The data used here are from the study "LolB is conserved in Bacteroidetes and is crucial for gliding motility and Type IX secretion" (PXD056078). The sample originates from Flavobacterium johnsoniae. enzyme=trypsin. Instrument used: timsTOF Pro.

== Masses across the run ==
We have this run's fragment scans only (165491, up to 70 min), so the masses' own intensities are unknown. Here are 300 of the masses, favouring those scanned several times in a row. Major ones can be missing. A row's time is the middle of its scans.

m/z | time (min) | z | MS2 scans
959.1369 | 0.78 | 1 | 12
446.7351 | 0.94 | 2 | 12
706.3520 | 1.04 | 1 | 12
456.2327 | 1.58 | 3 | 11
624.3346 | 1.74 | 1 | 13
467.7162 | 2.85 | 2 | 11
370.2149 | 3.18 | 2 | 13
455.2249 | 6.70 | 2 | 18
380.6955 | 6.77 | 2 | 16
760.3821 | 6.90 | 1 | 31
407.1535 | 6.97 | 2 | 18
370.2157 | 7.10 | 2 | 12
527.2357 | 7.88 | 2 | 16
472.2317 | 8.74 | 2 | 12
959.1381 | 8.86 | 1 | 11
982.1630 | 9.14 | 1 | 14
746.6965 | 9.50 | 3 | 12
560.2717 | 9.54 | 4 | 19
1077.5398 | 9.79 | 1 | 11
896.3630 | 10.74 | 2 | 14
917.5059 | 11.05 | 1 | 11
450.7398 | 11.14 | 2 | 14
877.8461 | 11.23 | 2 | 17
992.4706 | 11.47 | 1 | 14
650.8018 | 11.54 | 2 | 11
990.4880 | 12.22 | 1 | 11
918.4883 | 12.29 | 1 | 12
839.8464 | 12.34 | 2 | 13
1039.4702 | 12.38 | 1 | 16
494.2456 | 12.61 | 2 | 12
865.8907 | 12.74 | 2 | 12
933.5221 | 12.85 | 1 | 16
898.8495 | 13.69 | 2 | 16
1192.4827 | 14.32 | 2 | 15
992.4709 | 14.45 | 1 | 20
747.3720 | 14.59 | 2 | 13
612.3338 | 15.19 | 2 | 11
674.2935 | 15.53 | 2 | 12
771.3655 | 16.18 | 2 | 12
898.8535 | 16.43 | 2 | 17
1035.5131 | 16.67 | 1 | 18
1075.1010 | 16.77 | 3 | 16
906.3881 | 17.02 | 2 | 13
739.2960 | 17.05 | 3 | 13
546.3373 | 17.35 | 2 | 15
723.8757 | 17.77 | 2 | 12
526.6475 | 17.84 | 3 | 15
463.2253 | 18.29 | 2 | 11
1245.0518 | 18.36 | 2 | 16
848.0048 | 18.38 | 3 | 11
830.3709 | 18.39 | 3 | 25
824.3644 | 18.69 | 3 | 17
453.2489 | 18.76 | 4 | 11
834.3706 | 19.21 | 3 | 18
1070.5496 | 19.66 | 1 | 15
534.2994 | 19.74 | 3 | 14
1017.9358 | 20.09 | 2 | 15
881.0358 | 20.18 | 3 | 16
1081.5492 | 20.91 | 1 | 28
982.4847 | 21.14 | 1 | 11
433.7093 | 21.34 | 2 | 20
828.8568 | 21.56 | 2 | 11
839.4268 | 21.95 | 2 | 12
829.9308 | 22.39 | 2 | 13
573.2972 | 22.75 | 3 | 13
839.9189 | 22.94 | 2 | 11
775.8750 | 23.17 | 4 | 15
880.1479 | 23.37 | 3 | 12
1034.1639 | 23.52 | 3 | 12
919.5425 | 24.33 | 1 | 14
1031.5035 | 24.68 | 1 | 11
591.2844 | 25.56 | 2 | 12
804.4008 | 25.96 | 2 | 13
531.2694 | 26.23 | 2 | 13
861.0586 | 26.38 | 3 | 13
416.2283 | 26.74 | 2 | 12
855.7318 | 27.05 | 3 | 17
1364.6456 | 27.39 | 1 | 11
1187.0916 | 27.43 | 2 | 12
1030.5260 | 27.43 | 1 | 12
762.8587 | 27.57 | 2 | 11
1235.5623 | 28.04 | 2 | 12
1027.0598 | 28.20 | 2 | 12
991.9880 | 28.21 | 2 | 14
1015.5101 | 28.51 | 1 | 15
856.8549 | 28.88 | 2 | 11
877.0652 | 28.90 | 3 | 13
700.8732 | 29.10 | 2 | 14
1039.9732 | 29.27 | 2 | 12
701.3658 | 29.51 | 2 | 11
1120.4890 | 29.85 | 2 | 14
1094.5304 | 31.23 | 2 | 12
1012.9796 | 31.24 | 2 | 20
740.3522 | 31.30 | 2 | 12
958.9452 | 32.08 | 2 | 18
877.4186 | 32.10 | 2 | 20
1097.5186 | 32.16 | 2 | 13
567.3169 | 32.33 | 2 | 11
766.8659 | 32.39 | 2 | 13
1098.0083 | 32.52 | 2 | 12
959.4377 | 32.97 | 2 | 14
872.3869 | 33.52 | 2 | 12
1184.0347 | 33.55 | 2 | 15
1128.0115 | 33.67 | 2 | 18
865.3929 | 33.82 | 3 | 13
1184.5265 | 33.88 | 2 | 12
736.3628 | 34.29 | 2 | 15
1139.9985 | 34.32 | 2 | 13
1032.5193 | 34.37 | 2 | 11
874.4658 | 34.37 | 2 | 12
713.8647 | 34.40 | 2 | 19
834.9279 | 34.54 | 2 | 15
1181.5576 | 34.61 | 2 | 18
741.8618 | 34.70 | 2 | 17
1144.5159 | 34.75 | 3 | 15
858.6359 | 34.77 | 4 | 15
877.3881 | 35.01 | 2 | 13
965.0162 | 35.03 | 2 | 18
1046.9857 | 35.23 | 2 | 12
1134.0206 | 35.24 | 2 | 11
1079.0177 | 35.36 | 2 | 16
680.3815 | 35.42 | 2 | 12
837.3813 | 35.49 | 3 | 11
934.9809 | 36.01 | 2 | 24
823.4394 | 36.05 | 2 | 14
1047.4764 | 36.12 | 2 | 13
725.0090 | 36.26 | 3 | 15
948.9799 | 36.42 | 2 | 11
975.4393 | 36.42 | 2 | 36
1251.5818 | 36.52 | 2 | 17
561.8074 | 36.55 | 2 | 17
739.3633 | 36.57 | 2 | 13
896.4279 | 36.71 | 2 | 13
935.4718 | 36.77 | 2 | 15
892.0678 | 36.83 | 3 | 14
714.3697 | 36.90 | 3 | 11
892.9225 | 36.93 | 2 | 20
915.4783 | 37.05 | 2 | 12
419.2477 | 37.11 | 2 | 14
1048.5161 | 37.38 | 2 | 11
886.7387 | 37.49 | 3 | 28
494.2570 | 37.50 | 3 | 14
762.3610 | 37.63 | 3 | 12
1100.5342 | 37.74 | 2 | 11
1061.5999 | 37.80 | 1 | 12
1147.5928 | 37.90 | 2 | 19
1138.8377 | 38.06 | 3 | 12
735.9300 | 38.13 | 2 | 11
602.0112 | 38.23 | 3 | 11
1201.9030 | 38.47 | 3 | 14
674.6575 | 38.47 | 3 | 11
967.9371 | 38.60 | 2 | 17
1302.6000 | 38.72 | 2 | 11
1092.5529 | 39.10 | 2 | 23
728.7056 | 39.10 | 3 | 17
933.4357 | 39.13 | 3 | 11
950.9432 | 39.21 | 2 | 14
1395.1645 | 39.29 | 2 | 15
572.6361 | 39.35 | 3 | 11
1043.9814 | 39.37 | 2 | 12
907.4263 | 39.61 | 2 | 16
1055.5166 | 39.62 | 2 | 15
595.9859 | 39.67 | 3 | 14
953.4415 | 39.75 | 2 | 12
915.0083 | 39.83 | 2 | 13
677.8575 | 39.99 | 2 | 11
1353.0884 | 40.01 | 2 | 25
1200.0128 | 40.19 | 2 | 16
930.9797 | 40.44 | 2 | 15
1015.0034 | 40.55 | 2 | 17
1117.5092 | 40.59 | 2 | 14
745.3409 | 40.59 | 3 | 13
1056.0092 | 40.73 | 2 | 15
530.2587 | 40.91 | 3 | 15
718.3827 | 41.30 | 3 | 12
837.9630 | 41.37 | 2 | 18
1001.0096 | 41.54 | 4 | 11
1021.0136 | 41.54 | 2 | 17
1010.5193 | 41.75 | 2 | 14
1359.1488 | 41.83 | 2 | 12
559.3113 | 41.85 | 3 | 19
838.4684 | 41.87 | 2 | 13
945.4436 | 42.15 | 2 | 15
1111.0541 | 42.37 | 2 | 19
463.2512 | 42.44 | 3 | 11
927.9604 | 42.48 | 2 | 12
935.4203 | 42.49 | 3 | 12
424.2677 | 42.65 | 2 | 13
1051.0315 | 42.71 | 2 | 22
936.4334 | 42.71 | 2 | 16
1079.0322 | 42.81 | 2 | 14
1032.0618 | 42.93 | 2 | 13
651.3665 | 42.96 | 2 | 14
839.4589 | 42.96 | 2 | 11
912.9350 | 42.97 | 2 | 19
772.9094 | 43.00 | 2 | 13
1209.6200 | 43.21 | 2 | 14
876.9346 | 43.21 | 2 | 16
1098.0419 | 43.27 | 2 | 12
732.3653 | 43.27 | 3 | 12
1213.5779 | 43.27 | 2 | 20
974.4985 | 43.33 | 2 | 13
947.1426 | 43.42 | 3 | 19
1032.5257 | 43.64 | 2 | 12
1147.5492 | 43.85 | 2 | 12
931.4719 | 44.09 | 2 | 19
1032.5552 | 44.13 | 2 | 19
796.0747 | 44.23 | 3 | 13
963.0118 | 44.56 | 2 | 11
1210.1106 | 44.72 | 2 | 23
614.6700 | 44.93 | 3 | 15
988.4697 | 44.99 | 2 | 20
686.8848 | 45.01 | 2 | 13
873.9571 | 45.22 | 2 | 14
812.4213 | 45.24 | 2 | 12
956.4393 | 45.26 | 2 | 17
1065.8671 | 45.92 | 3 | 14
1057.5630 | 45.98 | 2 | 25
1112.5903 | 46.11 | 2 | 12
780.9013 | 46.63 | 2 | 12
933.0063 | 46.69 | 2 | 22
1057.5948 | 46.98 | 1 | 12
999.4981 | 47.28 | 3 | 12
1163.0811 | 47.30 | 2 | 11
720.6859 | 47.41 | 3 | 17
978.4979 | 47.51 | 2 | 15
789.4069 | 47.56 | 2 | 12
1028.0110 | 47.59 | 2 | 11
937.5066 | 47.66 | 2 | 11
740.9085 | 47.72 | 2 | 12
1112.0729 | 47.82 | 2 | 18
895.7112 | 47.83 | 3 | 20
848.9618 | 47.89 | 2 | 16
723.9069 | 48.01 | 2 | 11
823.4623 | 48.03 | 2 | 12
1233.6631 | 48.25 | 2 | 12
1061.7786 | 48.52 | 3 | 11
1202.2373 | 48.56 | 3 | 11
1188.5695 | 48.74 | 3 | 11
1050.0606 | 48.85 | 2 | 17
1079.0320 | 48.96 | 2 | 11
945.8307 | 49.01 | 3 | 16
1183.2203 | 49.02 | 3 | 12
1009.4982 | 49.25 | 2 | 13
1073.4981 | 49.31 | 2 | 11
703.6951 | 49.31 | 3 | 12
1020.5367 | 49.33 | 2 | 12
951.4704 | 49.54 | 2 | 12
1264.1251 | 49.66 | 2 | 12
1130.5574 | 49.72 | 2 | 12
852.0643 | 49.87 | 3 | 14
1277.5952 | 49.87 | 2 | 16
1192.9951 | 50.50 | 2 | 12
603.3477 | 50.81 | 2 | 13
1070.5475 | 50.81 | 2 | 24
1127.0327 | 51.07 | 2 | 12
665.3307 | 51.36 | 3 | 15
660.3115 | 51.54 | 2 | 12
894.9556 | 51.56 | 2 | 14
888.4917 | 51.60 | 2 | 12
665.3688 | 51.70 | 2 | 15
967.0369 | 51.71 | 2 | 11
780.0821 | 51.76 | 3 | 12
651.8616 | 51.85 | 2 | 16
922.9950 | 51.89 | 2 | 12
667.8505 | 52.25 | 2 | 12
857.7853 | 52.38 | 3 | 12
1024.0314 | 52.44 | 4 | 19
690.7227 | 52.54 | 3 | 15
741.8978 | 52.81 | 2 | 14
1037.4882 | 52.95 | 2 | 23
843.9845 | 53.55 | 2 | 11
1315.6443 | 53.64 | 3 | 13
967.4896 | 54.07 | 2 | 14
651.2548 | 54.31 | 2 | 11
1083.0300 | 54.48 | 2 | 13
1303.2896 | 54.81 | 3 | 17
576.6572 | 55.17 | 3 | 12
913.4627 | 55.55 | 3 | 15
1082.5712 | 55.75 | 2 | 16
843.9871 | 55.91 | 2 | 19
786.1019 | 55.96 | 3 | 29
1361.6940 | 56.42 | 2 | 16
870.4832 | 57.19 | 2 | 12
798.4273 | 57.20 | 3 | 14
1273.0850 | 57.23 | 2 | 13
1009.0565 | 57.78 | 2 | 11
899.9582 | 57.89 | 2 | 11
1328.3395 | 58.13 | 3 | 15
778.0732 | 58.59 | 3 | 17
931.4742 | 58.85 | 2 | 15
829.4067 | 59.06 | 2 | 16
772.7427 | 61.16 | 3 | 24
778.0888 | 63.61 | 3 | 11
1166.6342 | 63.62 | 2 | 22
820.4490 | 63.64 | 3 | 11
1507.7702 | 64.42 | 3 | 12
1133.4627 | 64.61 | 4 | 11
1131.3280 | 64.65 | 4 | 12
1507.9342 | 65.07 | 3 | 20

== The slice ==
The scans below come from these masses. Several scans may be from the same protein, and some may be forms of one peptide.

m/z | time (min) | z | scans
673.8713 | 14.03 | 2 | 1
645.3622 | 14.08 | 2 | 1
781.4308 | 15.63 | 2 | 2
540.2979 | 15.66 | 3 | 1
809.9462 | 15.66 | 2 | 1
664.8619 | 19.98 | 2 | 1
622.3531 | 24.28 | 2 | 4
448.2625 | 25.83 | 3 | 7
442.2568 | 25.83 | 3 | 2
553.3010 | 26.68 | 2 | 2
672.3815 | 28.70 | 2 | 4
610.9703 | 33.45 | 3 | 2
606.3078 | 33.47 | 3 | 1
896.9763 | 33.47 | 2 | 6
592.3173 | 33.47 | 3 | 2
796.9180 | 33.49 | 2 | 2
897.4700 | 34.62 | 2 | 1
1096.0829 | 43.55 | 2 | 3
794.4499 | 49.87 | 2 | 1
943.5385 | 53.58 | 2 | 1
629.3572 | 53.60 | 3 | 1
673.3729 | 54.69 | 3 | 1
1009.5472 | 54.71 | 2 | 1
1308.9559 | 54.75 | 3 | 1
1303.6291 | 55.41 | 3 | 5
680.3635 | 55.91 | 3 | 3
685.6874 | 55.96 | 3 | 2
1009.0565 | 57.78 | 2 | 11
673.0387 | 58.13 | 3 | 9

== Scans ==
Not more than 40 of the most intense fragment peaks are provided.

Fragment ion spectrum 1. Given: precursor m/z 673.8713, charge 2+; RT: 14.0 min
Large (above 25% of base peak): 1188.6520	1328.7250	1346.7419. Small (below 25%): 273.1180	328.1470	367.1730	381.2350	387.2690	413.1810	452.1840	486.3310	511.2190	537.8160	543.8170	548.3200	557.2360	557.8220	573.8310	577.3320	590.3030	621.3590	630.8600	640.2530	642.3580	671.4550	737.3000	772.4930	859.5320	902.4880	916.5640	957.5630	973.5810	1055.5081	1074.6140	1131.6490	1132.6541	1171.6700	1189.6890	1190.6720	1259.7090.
Candidate sequences:
1. SAGGTGGSTK[Carbamidomethyl]VVIR (confidence 0.90)
Fragment ions:
y12 1188.6520
y9 973.5810
y8 916.5640
y13 1259.7090
y10²⁺ 537.8160
y3 387.2690
y7 859.5320
y5 671.4550
y6 772.4930
b8-H2O 557.2360
y11-NH3²⁺ 557.8220
y4 486.3310
y11 1131.6490
b4 273.1180
y10 1074.6140
y13-H2O²⁺ 621.3590
b6-H2O 413.1810

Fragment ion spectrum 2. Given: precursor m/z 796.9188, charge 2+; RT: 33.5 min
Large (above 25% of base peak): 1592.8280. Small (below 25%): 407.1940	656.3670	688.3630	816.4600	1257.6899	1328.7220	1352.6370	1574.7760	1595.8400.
Candidate sequences:
1. TYAAQELKGDELVR (confidence 0.90)
Fragment ions:
precursor 1592.8280
y6 688.3630
y12 1328.7220
y11 1257.6899
y7 816.4600
b4 407.1940

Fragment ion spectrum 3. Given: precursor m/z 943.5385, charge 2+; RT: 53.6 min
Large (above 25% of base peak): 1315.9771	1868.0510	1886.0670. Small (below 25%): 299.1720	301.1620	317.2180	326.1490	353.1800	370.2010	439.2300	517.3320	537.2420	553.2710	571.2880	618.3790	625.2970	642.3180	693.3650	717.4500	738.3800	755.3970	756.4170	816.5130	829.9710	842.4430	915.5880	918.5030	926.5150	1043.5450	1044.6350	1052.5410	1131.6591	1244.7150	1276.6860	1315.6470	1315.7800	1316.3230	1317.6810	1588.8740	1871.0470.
Candidate sequences:
1. QVAASNALSEVVVTSLGIK (confidence 0.99)
Fragment ions:
precursor 1886.0670
b7-NH3 625.2970
y7 717.4500
y11 1131.6591
y6 618.3790
y9 915.5880
y17²⁺ 829.9710
b3 299.1720
b8-NH3 738.3800
y8 816.5130
b5-H2O 439.2300
b4-NH3 353.1800
b6-H2O 553.2710
b8 755.3970
y10 1044.6350
b7 642.3180
b6 571.2880
y3 317.2180
y5 517.3320
b9 842.4430
y13 1315.7800
b11-H2O 1052.5410

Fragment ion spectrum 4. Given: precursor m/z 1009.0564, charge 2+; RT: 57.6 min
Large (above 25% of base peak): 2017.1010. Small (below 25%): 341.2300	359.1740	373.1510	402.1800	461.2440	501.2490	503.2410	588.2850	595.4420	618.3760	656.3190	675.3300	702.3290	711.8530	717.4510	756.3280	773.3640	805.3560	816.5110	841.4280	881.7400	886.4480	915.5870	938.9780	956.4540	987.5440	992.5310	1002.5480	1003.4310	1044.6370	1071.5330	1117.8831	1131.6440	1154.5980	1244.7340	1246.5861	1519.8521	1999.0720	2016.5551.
Relative to scan 3, this peptide measures about 131.04 Da heavier. Shared peaks include scan 3's y6, y7, y8, y9, y10 and y11. Shifted by that mass: scan 3's b6 to 702.3290 (b7 here), b7 to 773.3640 (b8 here), b8 to 886.4480 (b9 here).
Candidate sequences:
1. MQVAASNALSEVVVTSLGIK (confidence 0.99)
Fragment ions:
precursor 2017.1010
y9 915.5870
y11 1131.6440
y8 816.5110
b3 359.1740
b8 773.3640
b9 886.4480
y7 717.4510
y6 618.3760
y10 1044.6370
y12 1244.7340
b8-NH3 756.3280
b10-NH3 956.4540
b6 588.2850
b7 702.3290
b5 501.2490

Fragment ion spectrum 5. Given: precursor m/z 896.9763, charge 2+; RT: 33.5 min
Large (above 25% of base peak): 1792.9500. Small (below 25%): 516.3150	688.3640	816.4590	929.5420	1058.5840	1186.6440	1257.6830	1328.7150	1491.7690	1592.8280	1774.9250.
Relative to scan 2, the neutral mass is about 200.12 Da heavier. The peaks in common include that scan's y6, y7, y11 and y12.
Candidate sequences:
1. SLTYAAQELKGDELVR (confidence 0.99)
Fragment ions:
precursor 1792.9500
y14 1592.8280
y6 688.3640
y11 1257.6830
y13 1491.7690
y12 1328.7150
y7 816.4590
y10 1186.6440
y9 1058.5840
y8 929.5420
y4 516.3150

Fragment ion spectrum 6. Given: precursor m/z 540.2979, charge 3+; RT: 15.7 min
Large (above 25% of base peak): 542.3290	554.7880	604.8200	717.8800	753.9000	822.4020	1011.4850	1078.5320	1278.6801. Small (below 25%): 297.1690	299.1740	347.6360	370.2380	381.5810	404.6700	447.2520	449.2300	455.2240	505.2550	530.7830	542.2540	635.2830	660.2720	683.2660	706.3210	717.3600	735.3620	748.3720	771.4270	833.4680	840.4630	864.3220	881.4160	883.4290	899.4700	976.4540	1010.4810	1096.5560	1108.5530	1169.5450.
Candidate sequences:
1. IAGVAVTK[Carbamidomethyl]SAGGTGGSTK (confidence 0.40)
Fragment ions:
y10 822.4020
y14 1278.6801
y12²⁺ 554.7880
y16²⁺ 717.8800
y9 735.3620
y9-H2O 717.3600
y12 1108.5530
y5 449.2300

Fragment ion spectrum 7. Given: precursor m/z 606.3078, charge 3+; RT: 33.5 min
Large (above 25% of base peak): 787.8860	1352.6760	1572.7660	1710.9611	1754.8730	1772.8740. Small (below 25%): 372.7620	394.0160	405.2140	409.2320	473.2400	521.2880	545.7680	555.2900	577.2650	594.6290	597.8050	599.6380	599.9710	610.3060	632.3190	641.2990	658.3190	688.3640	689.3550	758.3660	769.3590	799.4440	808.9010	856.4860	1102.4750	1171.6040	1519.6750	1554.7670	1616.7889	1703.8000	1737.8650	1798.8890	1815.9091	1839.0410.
Candidate sequences:
1. SLTYAAQELKGDELVR + an aluminium ion in place of three protons (+23.958 Da) (site open) (confidence 0.40)
Fragment ions:
y12 1352.6760
y6 688.3640
y14 1616.7889
y14²⁺ 808.9010
y11-H2O²⁺ 632.3190

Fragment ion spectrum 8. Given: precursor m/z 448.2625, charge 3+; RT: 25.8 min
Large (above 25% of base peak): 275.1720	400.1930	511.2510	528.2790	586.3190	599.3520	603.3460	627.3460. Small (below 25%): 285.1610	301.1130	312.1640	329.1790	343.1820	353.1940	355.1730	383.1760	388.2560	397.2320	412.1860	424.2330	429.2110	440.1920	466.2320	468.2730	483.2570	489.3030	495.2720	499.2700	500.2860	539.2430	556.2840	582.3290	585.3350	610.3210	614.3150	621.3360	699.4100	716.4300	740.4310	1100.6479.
Candidate sequences:
1. VKDANVINTIAGK (confidence 0.99)
Fragment ions:
y6 603.3460
b6 627.3460
b5 528.2790
b5-NH3 511.2510
y6-NH3 586.3190
y3 275.1720
a6 599.3520
b6-NH3 610.3210
y5 489.3030
y4 388.2560
y7 716.4300
y6-H2O 585.3350
int(DAN) 301.1130
a5 500.2860
b7 740.4310
y7-NH3 699.4100
int(KDAN) 429.2110

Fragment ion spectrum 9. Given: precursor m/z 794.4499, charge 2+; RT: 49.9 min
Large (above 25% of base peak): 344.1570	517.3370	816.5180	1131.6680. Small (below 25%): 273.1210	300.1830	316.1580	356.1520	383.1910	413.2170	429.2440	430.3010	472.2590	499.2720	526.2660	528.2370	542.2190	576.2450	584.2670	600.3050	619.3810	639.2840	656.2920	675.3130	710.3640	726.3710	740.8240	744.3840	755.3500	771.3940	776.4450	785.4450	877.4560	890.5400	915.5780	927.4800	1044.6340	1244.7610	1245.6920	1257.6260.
Compared with scan 3, the neutral mass is about 298.18 Da lighter. Recurring here: scan 3's y5, y8, y9, y10 and y11.
Candidate sequences:
1. ASNALSEVVVTSLGIK (confidence 0.99)
Fragment ions:
y11 1131.6680
y8 816.5180
y5 517.3370
b4 344.1570
b3 273.1210
y12 1244.7610
b8-NH3 755.3500
precursor-H2O²⁺ 785.4450
y10 1044.6340
b7-NH3 656.2920
b6-H2O 526.2660
y9 915.5780
y4 430.3010

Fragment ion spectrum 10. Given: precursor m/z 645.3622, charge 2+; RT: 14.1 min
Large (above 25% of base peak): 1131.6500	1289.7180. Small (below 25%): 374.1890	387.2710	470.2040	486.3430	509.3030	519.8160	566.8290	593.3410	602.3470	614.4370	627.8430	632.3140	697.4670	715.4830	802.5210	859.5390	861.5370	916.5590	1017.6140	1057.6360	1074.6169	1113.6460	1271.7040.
Against scan 1, the neutral mass is about 57.02 Da lighter. Recurring here: scan 1's y3 and y4. Moved by the same mass: that scan's y5 to 614.4370, y6 to 715.4830, y7 to 802.5210, y8 to 859.5390, y9 to 916.5590.
Candidate sequences:
1. SAGGTGGSTKVVIR (confidence 0.99)
Fragment ions:
precursor 1289.7180
y12 1131.6500
y9 916.5590
y11 1074.6169
y10²⁺ 509.3030
y12-H2O 1113.6460
y6 715.4830
y4 486.3430
y3 387.2710
y8 859.5390
y7 802.5210
y13-NH3²⁺ 593.3410
y5 614.4370
y6-H2O 697.4670
b7-H2O 470.2040
y10 1017.6140

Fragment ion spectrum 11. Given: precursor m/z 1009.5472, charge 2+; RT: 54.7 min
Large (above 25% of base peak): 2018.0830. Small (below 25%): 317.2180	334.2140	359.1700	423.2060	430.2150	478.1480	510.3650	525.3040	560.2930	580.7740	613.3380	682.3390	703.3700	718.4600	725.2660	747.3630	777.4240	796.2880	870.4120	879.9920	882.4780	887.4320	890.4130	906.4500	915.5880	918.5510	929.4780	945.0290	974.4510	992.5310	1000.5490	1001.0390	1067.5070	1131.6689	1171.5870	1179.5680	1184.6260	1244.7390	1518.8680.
Relative to scan 4, this peptide measures about 0.98 Da heavier. Shared peaks include scan 4's b3, y9, y11 and y12. Moved by the same mass: scan 4's b9 to 887.4320.
Candidate sequences:
1. MQVAASN[Deamidated]ALSEVVVTSLGIK (confidence 0.85)
Fragment ions:
precursor 2018.0830
precursor-NH3²⁺ 1001.0390
b4 430.2150
y11 1131.6689
b9 887.4320
y18²⁺ 879.9920
precursor-H2O²⁺ 1000.5490
y9 915.5880
b10 974.4510
y12 1244.7390
y3 317.2180
b9-NH3 870.4120
b3 359.1700

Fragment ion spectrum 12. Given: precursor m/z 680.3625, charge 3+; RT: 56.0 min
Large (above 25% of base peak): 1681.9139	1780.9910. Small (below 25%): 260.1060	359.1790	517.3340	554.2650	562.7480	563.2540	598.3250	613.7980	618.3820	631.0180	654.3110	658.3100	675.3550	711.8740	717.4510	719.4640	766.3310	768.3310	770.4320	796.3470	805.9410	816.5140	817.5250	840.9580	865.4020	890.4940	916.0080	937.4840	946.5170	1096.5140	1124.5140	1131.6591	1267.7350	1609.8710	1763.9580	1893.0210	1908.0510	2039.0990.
Candidate sequences:
1. MQVAASNALSEVVVTSLGIK with a sodium ion in place of a proton (+21.982 Da) (unlocalised) (confidence 0.40)
Fragment ions:
y18²⁺ 890.4940
y6 618.3820
y19 1908.0510
y16 1609.8710
y7 717.4510
b2 260.1060
y5 517.3340
b3 359.1790
y8 816.5140
y17²⁺ 840.9580
b11 1124.5140

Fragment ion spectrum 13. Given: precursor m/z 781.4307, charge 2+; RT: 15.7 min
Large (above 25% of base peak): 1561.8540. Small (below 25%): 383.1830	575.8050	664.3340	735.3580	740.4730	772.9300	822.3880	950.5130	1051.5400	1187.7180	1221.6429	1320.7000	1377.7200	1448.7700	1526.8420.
Candidate sequences:
1. IAGVAVTKSAGGTGGSTK (confidence 0.99)
Fragment ions:
precursor 1561.8540
y12 1051.5400
y16 1377.7200
y17 1448.7700
y9 735.3580
y14 1221.6429
precursor-NH3²⁺ 772.9300
b8 740.4730
y10 822.3880
y13²⁺ 575.8050
y8 664.3340
y15 1320.7000

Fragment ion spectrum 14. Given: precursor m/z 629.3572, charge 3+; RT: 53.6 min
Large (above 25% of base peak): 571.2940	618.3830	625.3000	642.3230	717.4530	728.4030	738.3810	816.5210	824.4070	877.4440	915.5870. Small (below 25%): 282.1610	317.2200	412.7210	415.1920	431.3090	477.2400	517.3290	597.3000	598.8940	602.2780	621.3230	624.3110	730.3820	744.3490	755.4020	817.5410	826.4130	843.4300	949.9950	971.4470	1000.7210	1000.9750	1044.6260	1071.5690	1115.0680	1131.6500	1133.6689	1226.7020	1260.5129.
The same neutral mass as scan 3, in a different charge state and at about the same time. The peaks in common include scan 3's y3, y5, y6, y7, y8, y9, y10 and y11.
Candidate sequences:
1. QVAASNALSEVVVTSLGIK (confidence 0.99)
Fragment ions:
y7 717.4530
y8 816.5210
y6 618.3830
b7 642.3230
b7-NH3 625.3000
b8-NH3 738.3810
b6 571.2940
y9 915.5870
y5 517.3290
y10 1044.6260
b7-H2O 624.3110
b8 755.4020
y11 1131.6500
y3 317.2200

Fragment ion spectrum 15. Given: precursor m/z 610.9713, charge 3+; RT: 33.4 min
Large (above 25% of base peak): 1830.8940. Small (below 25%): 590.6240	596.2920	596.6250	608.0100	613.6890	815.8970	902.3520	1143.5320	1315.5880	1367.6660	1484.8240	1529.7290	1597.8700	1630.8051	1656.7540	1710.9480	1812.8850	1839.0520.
Candidate sequences:
1. SLTYAAQELKGDELVR plus a calcium ion in place of two protons (+37.947 Da), site not determined (confidence 0.40)
Fragment ions:
precursor 1830.8940
y14²⁺ 815.8970
y13 1529.7290
b10 1143.5320
y14 1630.8051
b12 1315.5880
b8 902.3520
b15 1656.7540

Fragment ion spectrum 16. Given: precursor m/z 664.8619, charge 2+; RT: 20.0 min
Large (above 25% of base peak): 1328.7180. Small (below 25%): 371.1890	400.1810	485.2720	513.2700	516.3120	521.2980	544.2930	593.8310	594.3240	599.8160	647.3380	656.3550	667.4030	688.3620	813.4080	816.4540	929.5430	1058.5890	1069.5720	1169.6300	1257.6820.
Against scan 2, this peptide measures about 264.11 Da lighter. The peaks in common include that scan's y6, y7 and y11.
Candidate sequences:
1. AAQELKGDELVR (confidence 0.99)
Fragment ions:
precursor 1328.7180
y6 688.3620
y7 816.4540
y11 1257.6820
y8 929.5430
y10-NH3 1169.6300
y9 1058.5890
b4 400.1810
y4 516.3120
b5 513.2700
precursor-NH3²⁺ 656.3550
a5 485.2720
b8 813.4080
y10²⁺ 593.8310

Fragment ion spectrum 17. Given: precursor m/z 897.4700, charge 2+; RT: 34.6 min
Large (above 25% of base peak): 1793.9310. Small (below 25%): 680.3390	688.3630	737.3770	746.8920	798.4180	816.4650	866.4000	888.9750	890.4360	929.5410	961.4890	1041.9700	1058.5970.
Relative to scan 5, the neutral mass is about 0.99 Da heavier. Shared peaks include that scan's y6, y7, y8 and y9.
Candidate sequences:
1. SLTYAAQ[Deamidated]ELKGDELVR (confidence 0.80)
Fragment ions:
y6 688.3630
y7 816.4650
precursor-NH3²⁺ 888.9750
y9 1058.5970
y8 929.5410
y13²⁺ 746.8920

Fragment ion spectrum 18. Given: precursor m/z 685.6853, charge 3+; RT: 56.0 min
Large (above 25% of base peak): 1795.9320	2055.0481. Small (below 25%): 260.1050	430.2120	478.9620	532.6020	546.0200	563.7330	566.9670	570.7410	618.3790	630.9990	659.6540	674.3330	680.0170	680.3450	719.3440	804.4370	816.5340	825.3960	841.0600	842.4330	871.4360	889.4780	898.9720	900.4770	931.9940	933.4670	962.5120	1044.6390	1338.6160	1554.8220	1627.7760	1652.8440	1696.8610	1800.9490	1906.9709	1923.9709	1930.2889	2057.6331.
Candidate sequences:
1. MQVAASNALSEVVVTSLGIK, carrying a calcium ion in place of two protons (+37.947 Da) at an undetermined site (confidence 0.40)
Fragment ions:
precursor 2055.0481
y18 1795.9320
y17 1696.8610
y19-NH3 1906.9709
y19²⁺ 962.5120
y19 1923.9709
b13 1338.6160
b2 260.1050
y18-H2O²⁺ 889.4780
y8 816.5340
y15 1554.8220
y6 618.3790
precursor-NH3³⁺ 680.0170
b4 430.2120

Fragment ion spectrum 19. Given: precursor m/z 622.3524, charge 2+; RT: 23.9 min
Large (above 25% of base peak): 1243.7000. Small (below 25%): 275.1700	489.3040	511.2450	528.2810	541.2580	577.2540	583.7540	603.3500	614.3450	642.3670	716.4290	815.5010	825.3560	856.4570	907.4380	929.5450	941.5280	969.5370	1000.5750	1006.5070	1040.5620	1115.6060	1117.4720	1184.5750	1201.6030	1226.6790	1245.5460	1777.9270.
Compared with scan 8, this peptide measures about 99.08 Da lighter. Recurring here: scan 8's y3, y5, y6 and y7. Moved by the same mass: that scan's b6 to 528.2810 (b5 here).
Candidate sequences:
1. KDANVINTIAGK (confidence 0.99)
Fragment ions:
precursor 1243.7000
y7 716.4290
b10 1040.5620
y6 603.3500
b5 528.2810
b5-NH3 511.2450
b8 856.4570
y11 1115.6060
y8 815.5010
y10 1000.5750
y3 275.1700
b9 969.5370
y9 929.5450
y5 489.3040

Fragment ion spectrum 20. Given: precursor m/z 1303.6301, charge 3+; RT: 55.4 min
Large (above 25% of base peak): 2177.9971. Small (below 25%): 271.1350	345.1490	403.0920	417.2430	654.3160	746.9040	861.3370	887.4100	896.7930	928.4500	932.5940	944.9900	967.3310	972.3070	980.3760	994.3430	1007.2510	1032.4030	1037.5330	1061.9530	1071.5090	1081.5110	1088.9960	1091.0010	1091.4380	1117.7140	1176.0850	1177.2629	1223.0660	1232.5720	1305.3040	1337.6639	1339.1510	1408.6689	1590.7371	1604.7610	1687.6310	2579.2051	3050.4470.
Candidate sequences: unassigned

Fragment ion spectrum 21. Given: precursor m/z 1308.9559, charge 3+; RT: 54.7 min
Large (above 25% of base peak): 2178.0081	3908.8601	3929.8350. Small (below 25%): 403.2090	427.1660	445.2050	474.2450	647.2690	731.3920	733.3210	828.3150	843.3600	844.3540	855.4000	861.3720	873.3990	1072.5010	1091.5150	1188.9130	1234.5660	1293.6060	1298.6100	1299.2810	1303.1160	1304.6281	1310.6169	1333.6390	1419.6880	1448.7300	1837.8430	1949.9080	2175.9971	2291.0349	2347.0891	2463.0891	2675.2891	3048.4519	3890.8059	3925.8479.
Candidate sequences:
1. GNSSVSNSQPLYVIDGIPM[Oxidation]LN[Deamidated]SGSGQPNDTFGSLAGGNR (confidence 0.30)
2. GNSSVSNSQPLYVIDGIPM[Oxidation]LNSGSGQPNDTFGSLAGGNR picked at isotope +1 (confidence 0.10)
3. GNSSVSNSQPLYVIDGIPM[Oxidation]LNSGSGQ[Deamidated]PNDTFGSLAGGNR (confidence 0.10)
4. GNSSVSNSQPLYVIDGIPM[Oxidation]LNSGSGQPN[Deamidated]DTFGSLAGGNR (confidence 0.05)
Fragment ions (first sequence):
y22-H2O 2175.9971
y24-NH3 2347.0891
b9 861.3720
y20 1949.9080
y8 731.3920
y4 403.2090
b12 1234.5660
b9-NH3 844.3540
b5 445.2050
b13 1333.6390
y5 474.2450
b8 733.3210
b9-H2O 843.3600

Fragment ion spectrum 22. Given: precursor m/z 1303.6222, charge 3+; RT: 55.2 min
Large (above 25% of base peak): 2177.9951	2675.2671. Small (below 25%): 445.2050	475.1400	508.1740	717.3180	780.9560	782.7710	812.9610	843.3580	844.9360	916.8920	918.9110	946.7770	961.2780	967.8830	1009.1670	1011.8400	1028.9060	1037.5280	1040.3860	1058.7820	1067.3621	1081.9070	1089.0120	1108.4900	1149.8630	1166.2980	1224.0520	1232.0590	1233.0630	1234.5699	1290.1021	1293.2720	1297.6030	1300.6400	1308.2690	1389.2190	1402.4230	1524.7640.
Candidate sequences:
1. GNSSVSNSQPLYVIDGIPMLN[Deamidated]SGSGQPNDTFGSLAGGNR (confidence 0.10)
2. GNSSVSNSQPLYVIDGIPMLNSGSGQPNDTFGSLAGGN[Deamidated]R (confidence 0.10)
3. GNSSVSNSQPLYVIDGIPMLNSGSGQPN[Deamidated]DTFGSLAGGNR (confidence 0.10)
4. GNSSVSNSQPLYVIDGIPMLNSGSGQ[Deamidated]PNDTFGSLAGGNR (confidence 0.05)
Fragment ions (first sequence):
y22 2177.9951
y27 2675.2671
b12 1234.5699
precursor-H2O³⁺ 1297.6030
y19²⁺ 918.9110
b9-H2O 843.3580
b5 445.2050
y25²⁺ 1232.0590

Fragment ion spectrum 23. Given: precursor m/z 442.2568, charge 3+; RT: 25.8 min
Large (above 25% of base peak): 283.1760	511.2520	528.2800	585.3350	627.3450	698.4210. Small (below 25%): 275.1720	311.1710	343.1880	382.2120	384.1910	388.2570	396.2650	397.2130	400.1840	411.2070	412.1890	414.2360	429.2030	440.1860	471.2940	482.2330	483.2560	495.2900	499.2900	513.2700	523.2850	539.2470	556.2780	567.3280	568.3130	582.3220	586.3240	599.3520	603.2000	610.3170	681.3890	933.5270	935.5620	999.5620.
Compared with scan 8, this peptide measures about 18.02 Da lighter. Shared peaks include that scan's b5, b6, y3 and y4. Moved by the same mass: scan 8's y5 to 471.2940, y6 to 585.3350, y7 to 698.4210.
Candidate sequences:
1. VKDANVINT[Dehydrated]IAGK (confidence 0.90)
Fragment ions:
y6 585.3350
b5 528.2800
b6 627.3450
b5-NH3 511.2520
y7 698.4210
int(NT[Dehydrated]IA) 382.2120
a6 599.3520
y6-NH3 568.3130
y3 275.1720
b6-NH3 610.3170
int(DANV) 400.1840
y6-H2O 567.3280
y5 471.2940
b4 414.2360
int(INT[Dehydrated]) 311.1710
b4-NH3 397.2130
y4 388.2570
y7-NH3 681.3890

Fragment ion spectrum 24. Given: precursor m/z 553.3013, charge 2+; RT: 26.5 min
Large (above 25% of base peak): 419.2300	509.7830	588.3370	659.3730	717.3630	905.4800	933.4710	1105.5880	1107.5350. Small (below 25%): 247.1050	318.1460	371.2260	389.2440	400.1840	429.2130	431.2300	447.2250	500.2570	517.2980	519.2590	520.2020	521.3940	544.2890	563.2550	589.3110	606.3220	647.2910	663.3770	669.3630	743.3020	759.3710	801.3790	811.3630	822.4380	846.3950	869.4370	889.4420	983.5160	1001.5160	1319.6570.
Candidate sequences:
1. SLT[Dehydrated]YAAQELK (confidence 0.85)
2. S[Dehydrated]LTYAAQELK (confidence 0.05)
Fragment ions (first sequence):
precursor 1105.5880
y6 659.3730
a4 419.2300
y5 588.3370
y9²⁺ 509.7830
b7 717.3630
y8 905.4800
y7 822.4380
b8 846.3950
precursor-H2O²⁺ 544.2890
int(AAQE) 400.1840
y3-H2O 371.2260
b4 447.2250
y4 517.2980
y3 389.2440
b5-H2O 500.2570
int(T[Dehydrated]YA) 318.1460
int(LT[Dehydrated]YA) 431.2300
b4-H2O 429.2130

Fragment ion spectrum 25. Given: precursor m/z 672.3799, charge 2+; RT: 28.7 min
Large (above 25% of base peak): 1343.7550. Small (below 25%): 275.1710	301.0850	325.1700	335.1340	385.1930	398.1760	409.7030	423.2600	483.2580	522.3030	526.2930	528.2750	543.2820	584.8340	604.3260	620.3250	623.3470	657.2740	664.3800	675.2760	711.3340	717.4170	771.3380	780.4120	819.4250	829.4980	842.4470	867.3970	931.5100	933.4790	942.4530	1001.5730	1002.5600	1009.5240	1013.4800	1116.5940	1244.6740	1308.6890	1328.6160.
Relative to scan 8, this peptide measures about 0.98 Da heavier. Shared peaks include scan 8's b5 and y3. Shifted by that mass: scan 8's y6 to 604.3260, y7 to 717.4170.
Candidate sequences:
1. VKDANVIN[Deamidated]TIAGK (confidence 0.90)
Fragment ions:
precursor 1343.7550
y12 1244.6740
y11 1116.5940
y7 717.4170
b5 528.2750
y3 275.1710
b10-H2O²⁺ 526.2930
y6 604.3260
y10 1001.5730

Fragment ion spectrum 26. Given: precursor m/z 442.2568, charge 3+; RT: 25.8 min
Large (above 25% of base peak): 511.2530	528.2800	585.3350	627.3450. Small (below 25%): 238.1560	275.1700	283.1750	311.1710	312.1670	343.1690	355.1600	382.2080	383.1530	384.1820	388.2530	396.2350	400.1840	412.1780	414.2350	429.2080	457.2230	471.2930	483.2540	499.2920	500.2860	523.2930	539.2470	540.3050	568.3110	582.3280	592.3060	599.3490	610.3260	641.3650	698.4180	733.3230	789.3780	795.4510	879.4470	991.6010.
Same precursor as scan 23 and at about the same time. Recurring here: that scan's b4, b5, b6, y3, y4, y5, y6 and y7.
Candidate sequences:
1. VKDANVINT[Dehydrated]IAGK (confidence 0.90)
Fragment ions:
y6 585.3350
b5 528.2800
b6 627.3450
b5-NH3 511.2530
a6 599.3490
y7 698.4180
b6-NH3 610.3260
int(INT[Dehydrated]) 311.1710
y3 275.1700
int(NT[Dehydrated]IA) 382.2080
int(KDAN) 429.2080
a5 500.2860
y4 388.2530
y6-NH3 568.3110
int(DANV) 400.1840
b4 414.2350
y5 471.2930

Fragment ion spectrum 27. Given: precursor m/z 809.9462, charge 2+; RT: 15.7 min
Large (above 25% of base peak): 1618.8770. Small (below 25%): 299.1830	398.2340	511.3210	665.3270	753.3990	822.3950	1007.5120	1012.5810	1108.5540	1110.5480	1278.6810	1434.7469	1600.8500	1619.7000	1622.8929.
Candidate sequences:
1. IAGVAVTK[Carbamidomethyl]SAGGTGGSTK (confidence 0.40)
Fragment ions:
precursor 1618.8770
y14 1278.6810
y10 822.3950
y16 1434.7469
y11 1007.5120
y12 1108.5540
y17²⁺ 753.3990
b6 511.3210
b11 1012.5810

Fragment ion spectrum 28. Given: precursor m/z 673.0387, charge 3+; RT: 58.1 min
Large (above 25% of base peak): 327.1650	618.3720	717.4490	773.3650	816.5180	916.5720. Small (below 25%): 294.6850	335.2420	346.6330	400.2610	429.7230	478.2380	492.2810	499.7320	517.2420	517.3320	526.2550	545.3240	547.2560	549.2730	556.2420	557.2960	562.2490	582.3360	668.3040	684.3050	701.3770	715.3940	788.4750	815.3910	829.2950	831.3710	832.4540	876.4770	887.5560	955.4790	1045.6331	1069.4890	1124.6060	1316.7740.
Same neutral mass as scan 4, at another charge. Shared peaks include that scan's b8, y6, y7 and y8.
Candidate sequences:
1. MQVAASNALSEVVVTSLGIK (confidence 0.90)
Fragment ions:
y8 816.5180
y7 717.4490
b8 773.3650
y6 618.3720
b10-H2O 955.4790
b7-H2O 684.3050
y5 517.3320

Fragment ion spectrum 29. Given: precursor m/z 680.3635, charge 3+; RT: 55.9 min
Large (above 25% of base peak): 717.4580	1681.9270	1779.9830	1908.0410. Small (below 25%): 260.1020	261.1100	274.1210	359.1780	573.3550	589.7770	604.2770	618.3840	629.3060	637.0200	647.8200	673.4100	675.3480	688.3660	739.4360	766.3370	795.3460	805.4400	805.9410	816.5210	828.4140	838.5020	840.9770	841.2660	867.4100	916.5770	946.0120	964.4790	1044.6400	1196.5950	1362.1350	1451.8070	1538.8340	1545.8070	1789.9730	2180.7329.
Candidate sequences: no confident match

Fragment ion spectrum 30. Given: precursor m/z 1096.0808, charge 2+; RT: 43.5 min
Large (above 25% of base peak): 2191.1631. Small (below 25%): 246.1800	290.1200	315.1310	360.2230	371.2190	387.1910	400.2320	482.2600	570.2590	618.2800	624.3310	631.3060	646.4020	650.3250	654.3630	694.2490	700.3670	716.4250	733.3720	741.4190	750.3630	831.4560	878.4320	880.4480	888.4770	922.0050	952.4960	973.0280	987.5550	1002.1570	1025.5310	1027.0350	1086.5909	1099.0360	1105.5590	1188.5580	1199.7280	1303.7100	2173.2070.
Candidate sequences:
1. SYVGLETQNIVVGDAATINVK (confidence 0.90)
Fragment ions:
precursor 2191.1631
y9 888.4770
y10 987.5550
y3 360.2230
y7 716.4250
b12 1303.7100
b10 1105.5590
b8 878.4320
b7 750.3630
y8 831.4560
int(GDAA) 315.1310
b6-H2O 631.3060
y2 246.1800

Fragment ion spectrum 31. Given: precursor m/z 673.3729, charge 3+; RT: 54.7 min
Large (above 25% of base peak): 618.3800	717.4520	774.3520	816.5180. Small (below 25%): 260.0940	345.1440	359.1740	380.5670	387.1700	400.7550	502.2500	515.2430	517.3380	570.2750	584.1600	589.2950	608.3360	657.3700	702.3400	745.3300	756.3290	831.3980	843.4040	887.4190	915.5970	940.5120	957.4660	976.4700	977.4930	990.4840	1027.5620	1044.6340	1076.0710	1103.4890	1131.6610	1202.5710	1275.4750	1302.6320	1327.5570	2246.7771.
The same neutral mass as scan 11, in a different charge state and at about the same time. Recurring here: that scan's b3, b9, y9 and y11.
Candidate sequences:
1. MQVAASN[Deamidated]ALSEVVVTSLGIK (confidence 0.85)
Fragment ions:
y8 816.5180
y7 717.4520
y6 618.3800
b8 774.3520
y10 1044.6340
b9 887.4190
b11 1103.4890
y5 517.3380
b6-H2O 570.2750
b8-H2O 756.3290
y11 1131.6610
b12 1202.5710
y9 915.5970
b3 359.1740

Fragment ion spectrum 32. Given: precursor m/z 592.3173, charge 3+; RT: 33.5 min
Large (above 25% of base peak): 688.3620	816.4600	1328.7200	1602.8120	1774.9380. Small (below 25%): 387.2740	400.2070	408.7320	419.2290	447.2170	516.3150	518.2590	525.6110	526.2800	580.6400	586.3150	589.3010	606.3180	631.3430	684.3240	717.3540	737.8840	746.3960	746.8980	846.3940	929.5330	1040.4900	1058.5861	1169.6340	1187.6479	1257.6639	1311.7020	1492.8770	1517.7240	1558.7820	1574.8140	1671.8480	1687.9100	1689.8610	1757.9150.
Compared with scan 5, this peptide measures about 18.01 Da lighter. Shared peaks include that scan's y4, y6, y7, y8, y9, y11 and y12. Moved by the same mass: scan 5's y14 to 1574.8140.
Candidate sequences:
1. SLT[Dehydrated]YAAQELKGDELVR (confidence 0.65)
2. S[Dehydrated]LTYAAQELKGDELVR (confidence 0.25)
Fragment ions (first sequence):
precursor 1774.9380
y12 1328.7200
y6 688.3620
y7 816.4600
y11 1257.6639
y9 1058.5861
a4 419.2290
y8 929.5330
b8 846.3940
y13²⁺+i 746.8980
y12-NH3 1311.7020
y4 516.3150
y15 1687.9100
y7²⁺ 408.7320
b7 717.3540
b5 518.2590
y13²⁺ 746.3960
b4 447.2170
y5 631.3430
b6 589.3010
y10-NH3 1169.6340
precursor-H2O³⁺ 586.3150
y3 387.2740
y14 1574.8140
y14³⁺ 525.6110
y13-NH3²⁺ 737.8840

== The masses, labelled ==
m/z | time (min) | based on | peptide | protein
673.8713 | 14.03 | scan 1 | SAGGTGGSTK[Carbamidomethyl]VVIR | SusC-like TonB-dependent receptor (A5FB67)
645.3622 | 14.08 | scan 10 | SAGGTGGSTKVVIR | SusC-like TonB-dependent receptor (A5FB67)
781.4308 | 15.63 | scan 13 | IAGVAVTKSAGGTGGSTK | SusC-like TonB-dependent receptor (A5FB67)
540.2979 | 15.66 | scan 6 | IAGVAVTK[Carbamidomethyl]SAGGTGGSTK (only a guess) | SusC-like TonB-dependent receptor (A5FB67), if the peptide is right
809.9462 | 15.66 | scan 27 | IAGVAVTK[Carbamidomethyl]SAGGTGGSTK (only a guess) | SusC-like TonB-dependent receptor (A5FB67), if the peptide is right
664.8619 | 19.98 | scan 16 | AAQELKGDELVR | SusC-like TonB-dependent receptor (A5FB67)
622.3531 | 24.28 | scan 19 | KDANVINTIAGK | SusC-like TonB-dependent receptor (A5FB67)
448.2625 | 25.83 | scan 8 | VKDANVINTIAGK | SusC-like TonB-dependent receptor (A5FB67)
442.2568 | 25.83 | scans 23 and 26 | VKDANVINT[Dehydrated]IAGK | SusC-like TonB-dependent receptor (A5FB67)
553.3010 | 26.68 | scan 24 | SLT[Dehydrated]YAAQELK (site uncertain) | SusC-like TonB-dependent receptor (A5FB67)
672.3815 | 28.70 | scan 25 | VKDANVIN[Deamidated]TIAGK | SusC-like TonB-dependent receptor (A5FB67)
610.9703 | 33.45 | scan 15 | SLTYAAQELKGDELVR, carrying a calcium ion in place of two protons (+37.947 Da) at an undetermined site (only a guess) | SusC-like TonB-dependent receptor (A5FB67), if the peptide is right
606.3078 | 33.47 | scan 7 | SLTYAAQELKGDELVR + an aluminium ion in place of three protons (+23.958 Da) (site open) (only a guess) | SusC-like TonB-dependent receptor (A5FB67), if the peptide is right
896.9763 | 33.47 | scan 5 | SLTYAAQELKGDELVR | SusC-like TonB-dependent receptor (A5FB67)
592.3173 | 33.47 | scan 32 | SLT[Dehydrated]YAAQELKGDELVR (site uncertain) | SusC-like TonB-dependent receptor (A5FB67)
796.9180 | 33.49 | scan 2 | TYAAQELKGDELVR | SusC-like TonB-dependent receptor (A5FB67)
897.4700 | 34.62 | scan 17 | SLTYAAQ[Deamidated]ELKGDELVR (uncertain) | SusC-like TonB-dependent receptor (A5FB67), if the peptide is right
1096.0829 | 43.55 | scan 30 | SYVGLETQNIVVGDAATINVK | SusC-like TonB-dependent receptor (A5FB67)
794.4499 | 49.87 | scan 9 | ASNALSEVVVTSLGIK | SusC-like TonB-dependent receptor (A5FB67)
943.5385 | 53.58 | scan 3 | QVAASNALSEVVVTSLGIK | SusC-like TonB-dependent receptor (A5FB67)
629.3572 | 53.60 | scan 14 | QVAASNALSEVVVTSLGIK | SusC-like TonB-dependent receptor (A5FB67)
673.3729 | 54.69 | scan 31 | MQVAASN[Deamidated]ALSEVVVTSLGIK | SusC-like TonB-dependent receptor (A5FB67)
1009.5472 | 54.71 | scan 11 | MQVAASN[Deamidated]ALSEVVVTSLGIK | SusC-like TonB-dependent receptor (A5FB67)
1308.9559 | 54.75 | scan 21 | GNSSVSNSQPLYVIDGIPM[Oxidation]LN[Deamidated]SGSGQPNDTFGSLAGGNR (only a guess) | SusC-like TonB-dependent receptor (A5FB67), if the peptide is right
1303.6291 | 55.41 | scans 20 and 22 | GNSSVSNSQPLYVIDGIPMLN[Deamidated]SGSGQPNDTFGSLAGGNR (only a guess) | SusC-like TonB-dependent receptor (A5FB67), if the peptide is right
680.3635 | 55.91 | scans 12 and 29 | MQVAASNALSEVVVTSLGIK and a sodium ion in place of a proton (+21.982 Da), position not fixed by the fragments (only a guess) | SusC-like TonB-dependent receptor (A5FB67), if the peptide is right
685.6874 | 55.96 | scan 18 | MQVAASNALSEVVVTSLGIK with a calcium ion in place of two protons (+37.947 Da); the site is not settled (only a guess) | SusC-like TonB-dependent receptor (A5FB67), if the peptide is right
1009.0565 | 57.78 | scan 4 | MQVAASNALSEVVVTSLGIK | SusC-like TonB-dependent receptor (A5FB67)
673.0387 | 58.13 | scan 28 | MQVAASNALSEVVVTSLGIK | SusC-like TonB-dependent receptor (A5FB67)

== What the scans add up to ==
- Scans 1, 2, 3, 4, 5, 8, 9, 10, 11, 13, 14, 16, 19, 23, 24, 25, 26, 28, 30, 31 and 32: 12 peptides of SusC-like TonB-dependent receptor (Fjoh_4559, A5FB67). These scans cover residues 71-111 and 116-166 of its 1010 residues. Scans 6, 7, 12, 15, 17, 18, 21, 22 and 27 may belong here too.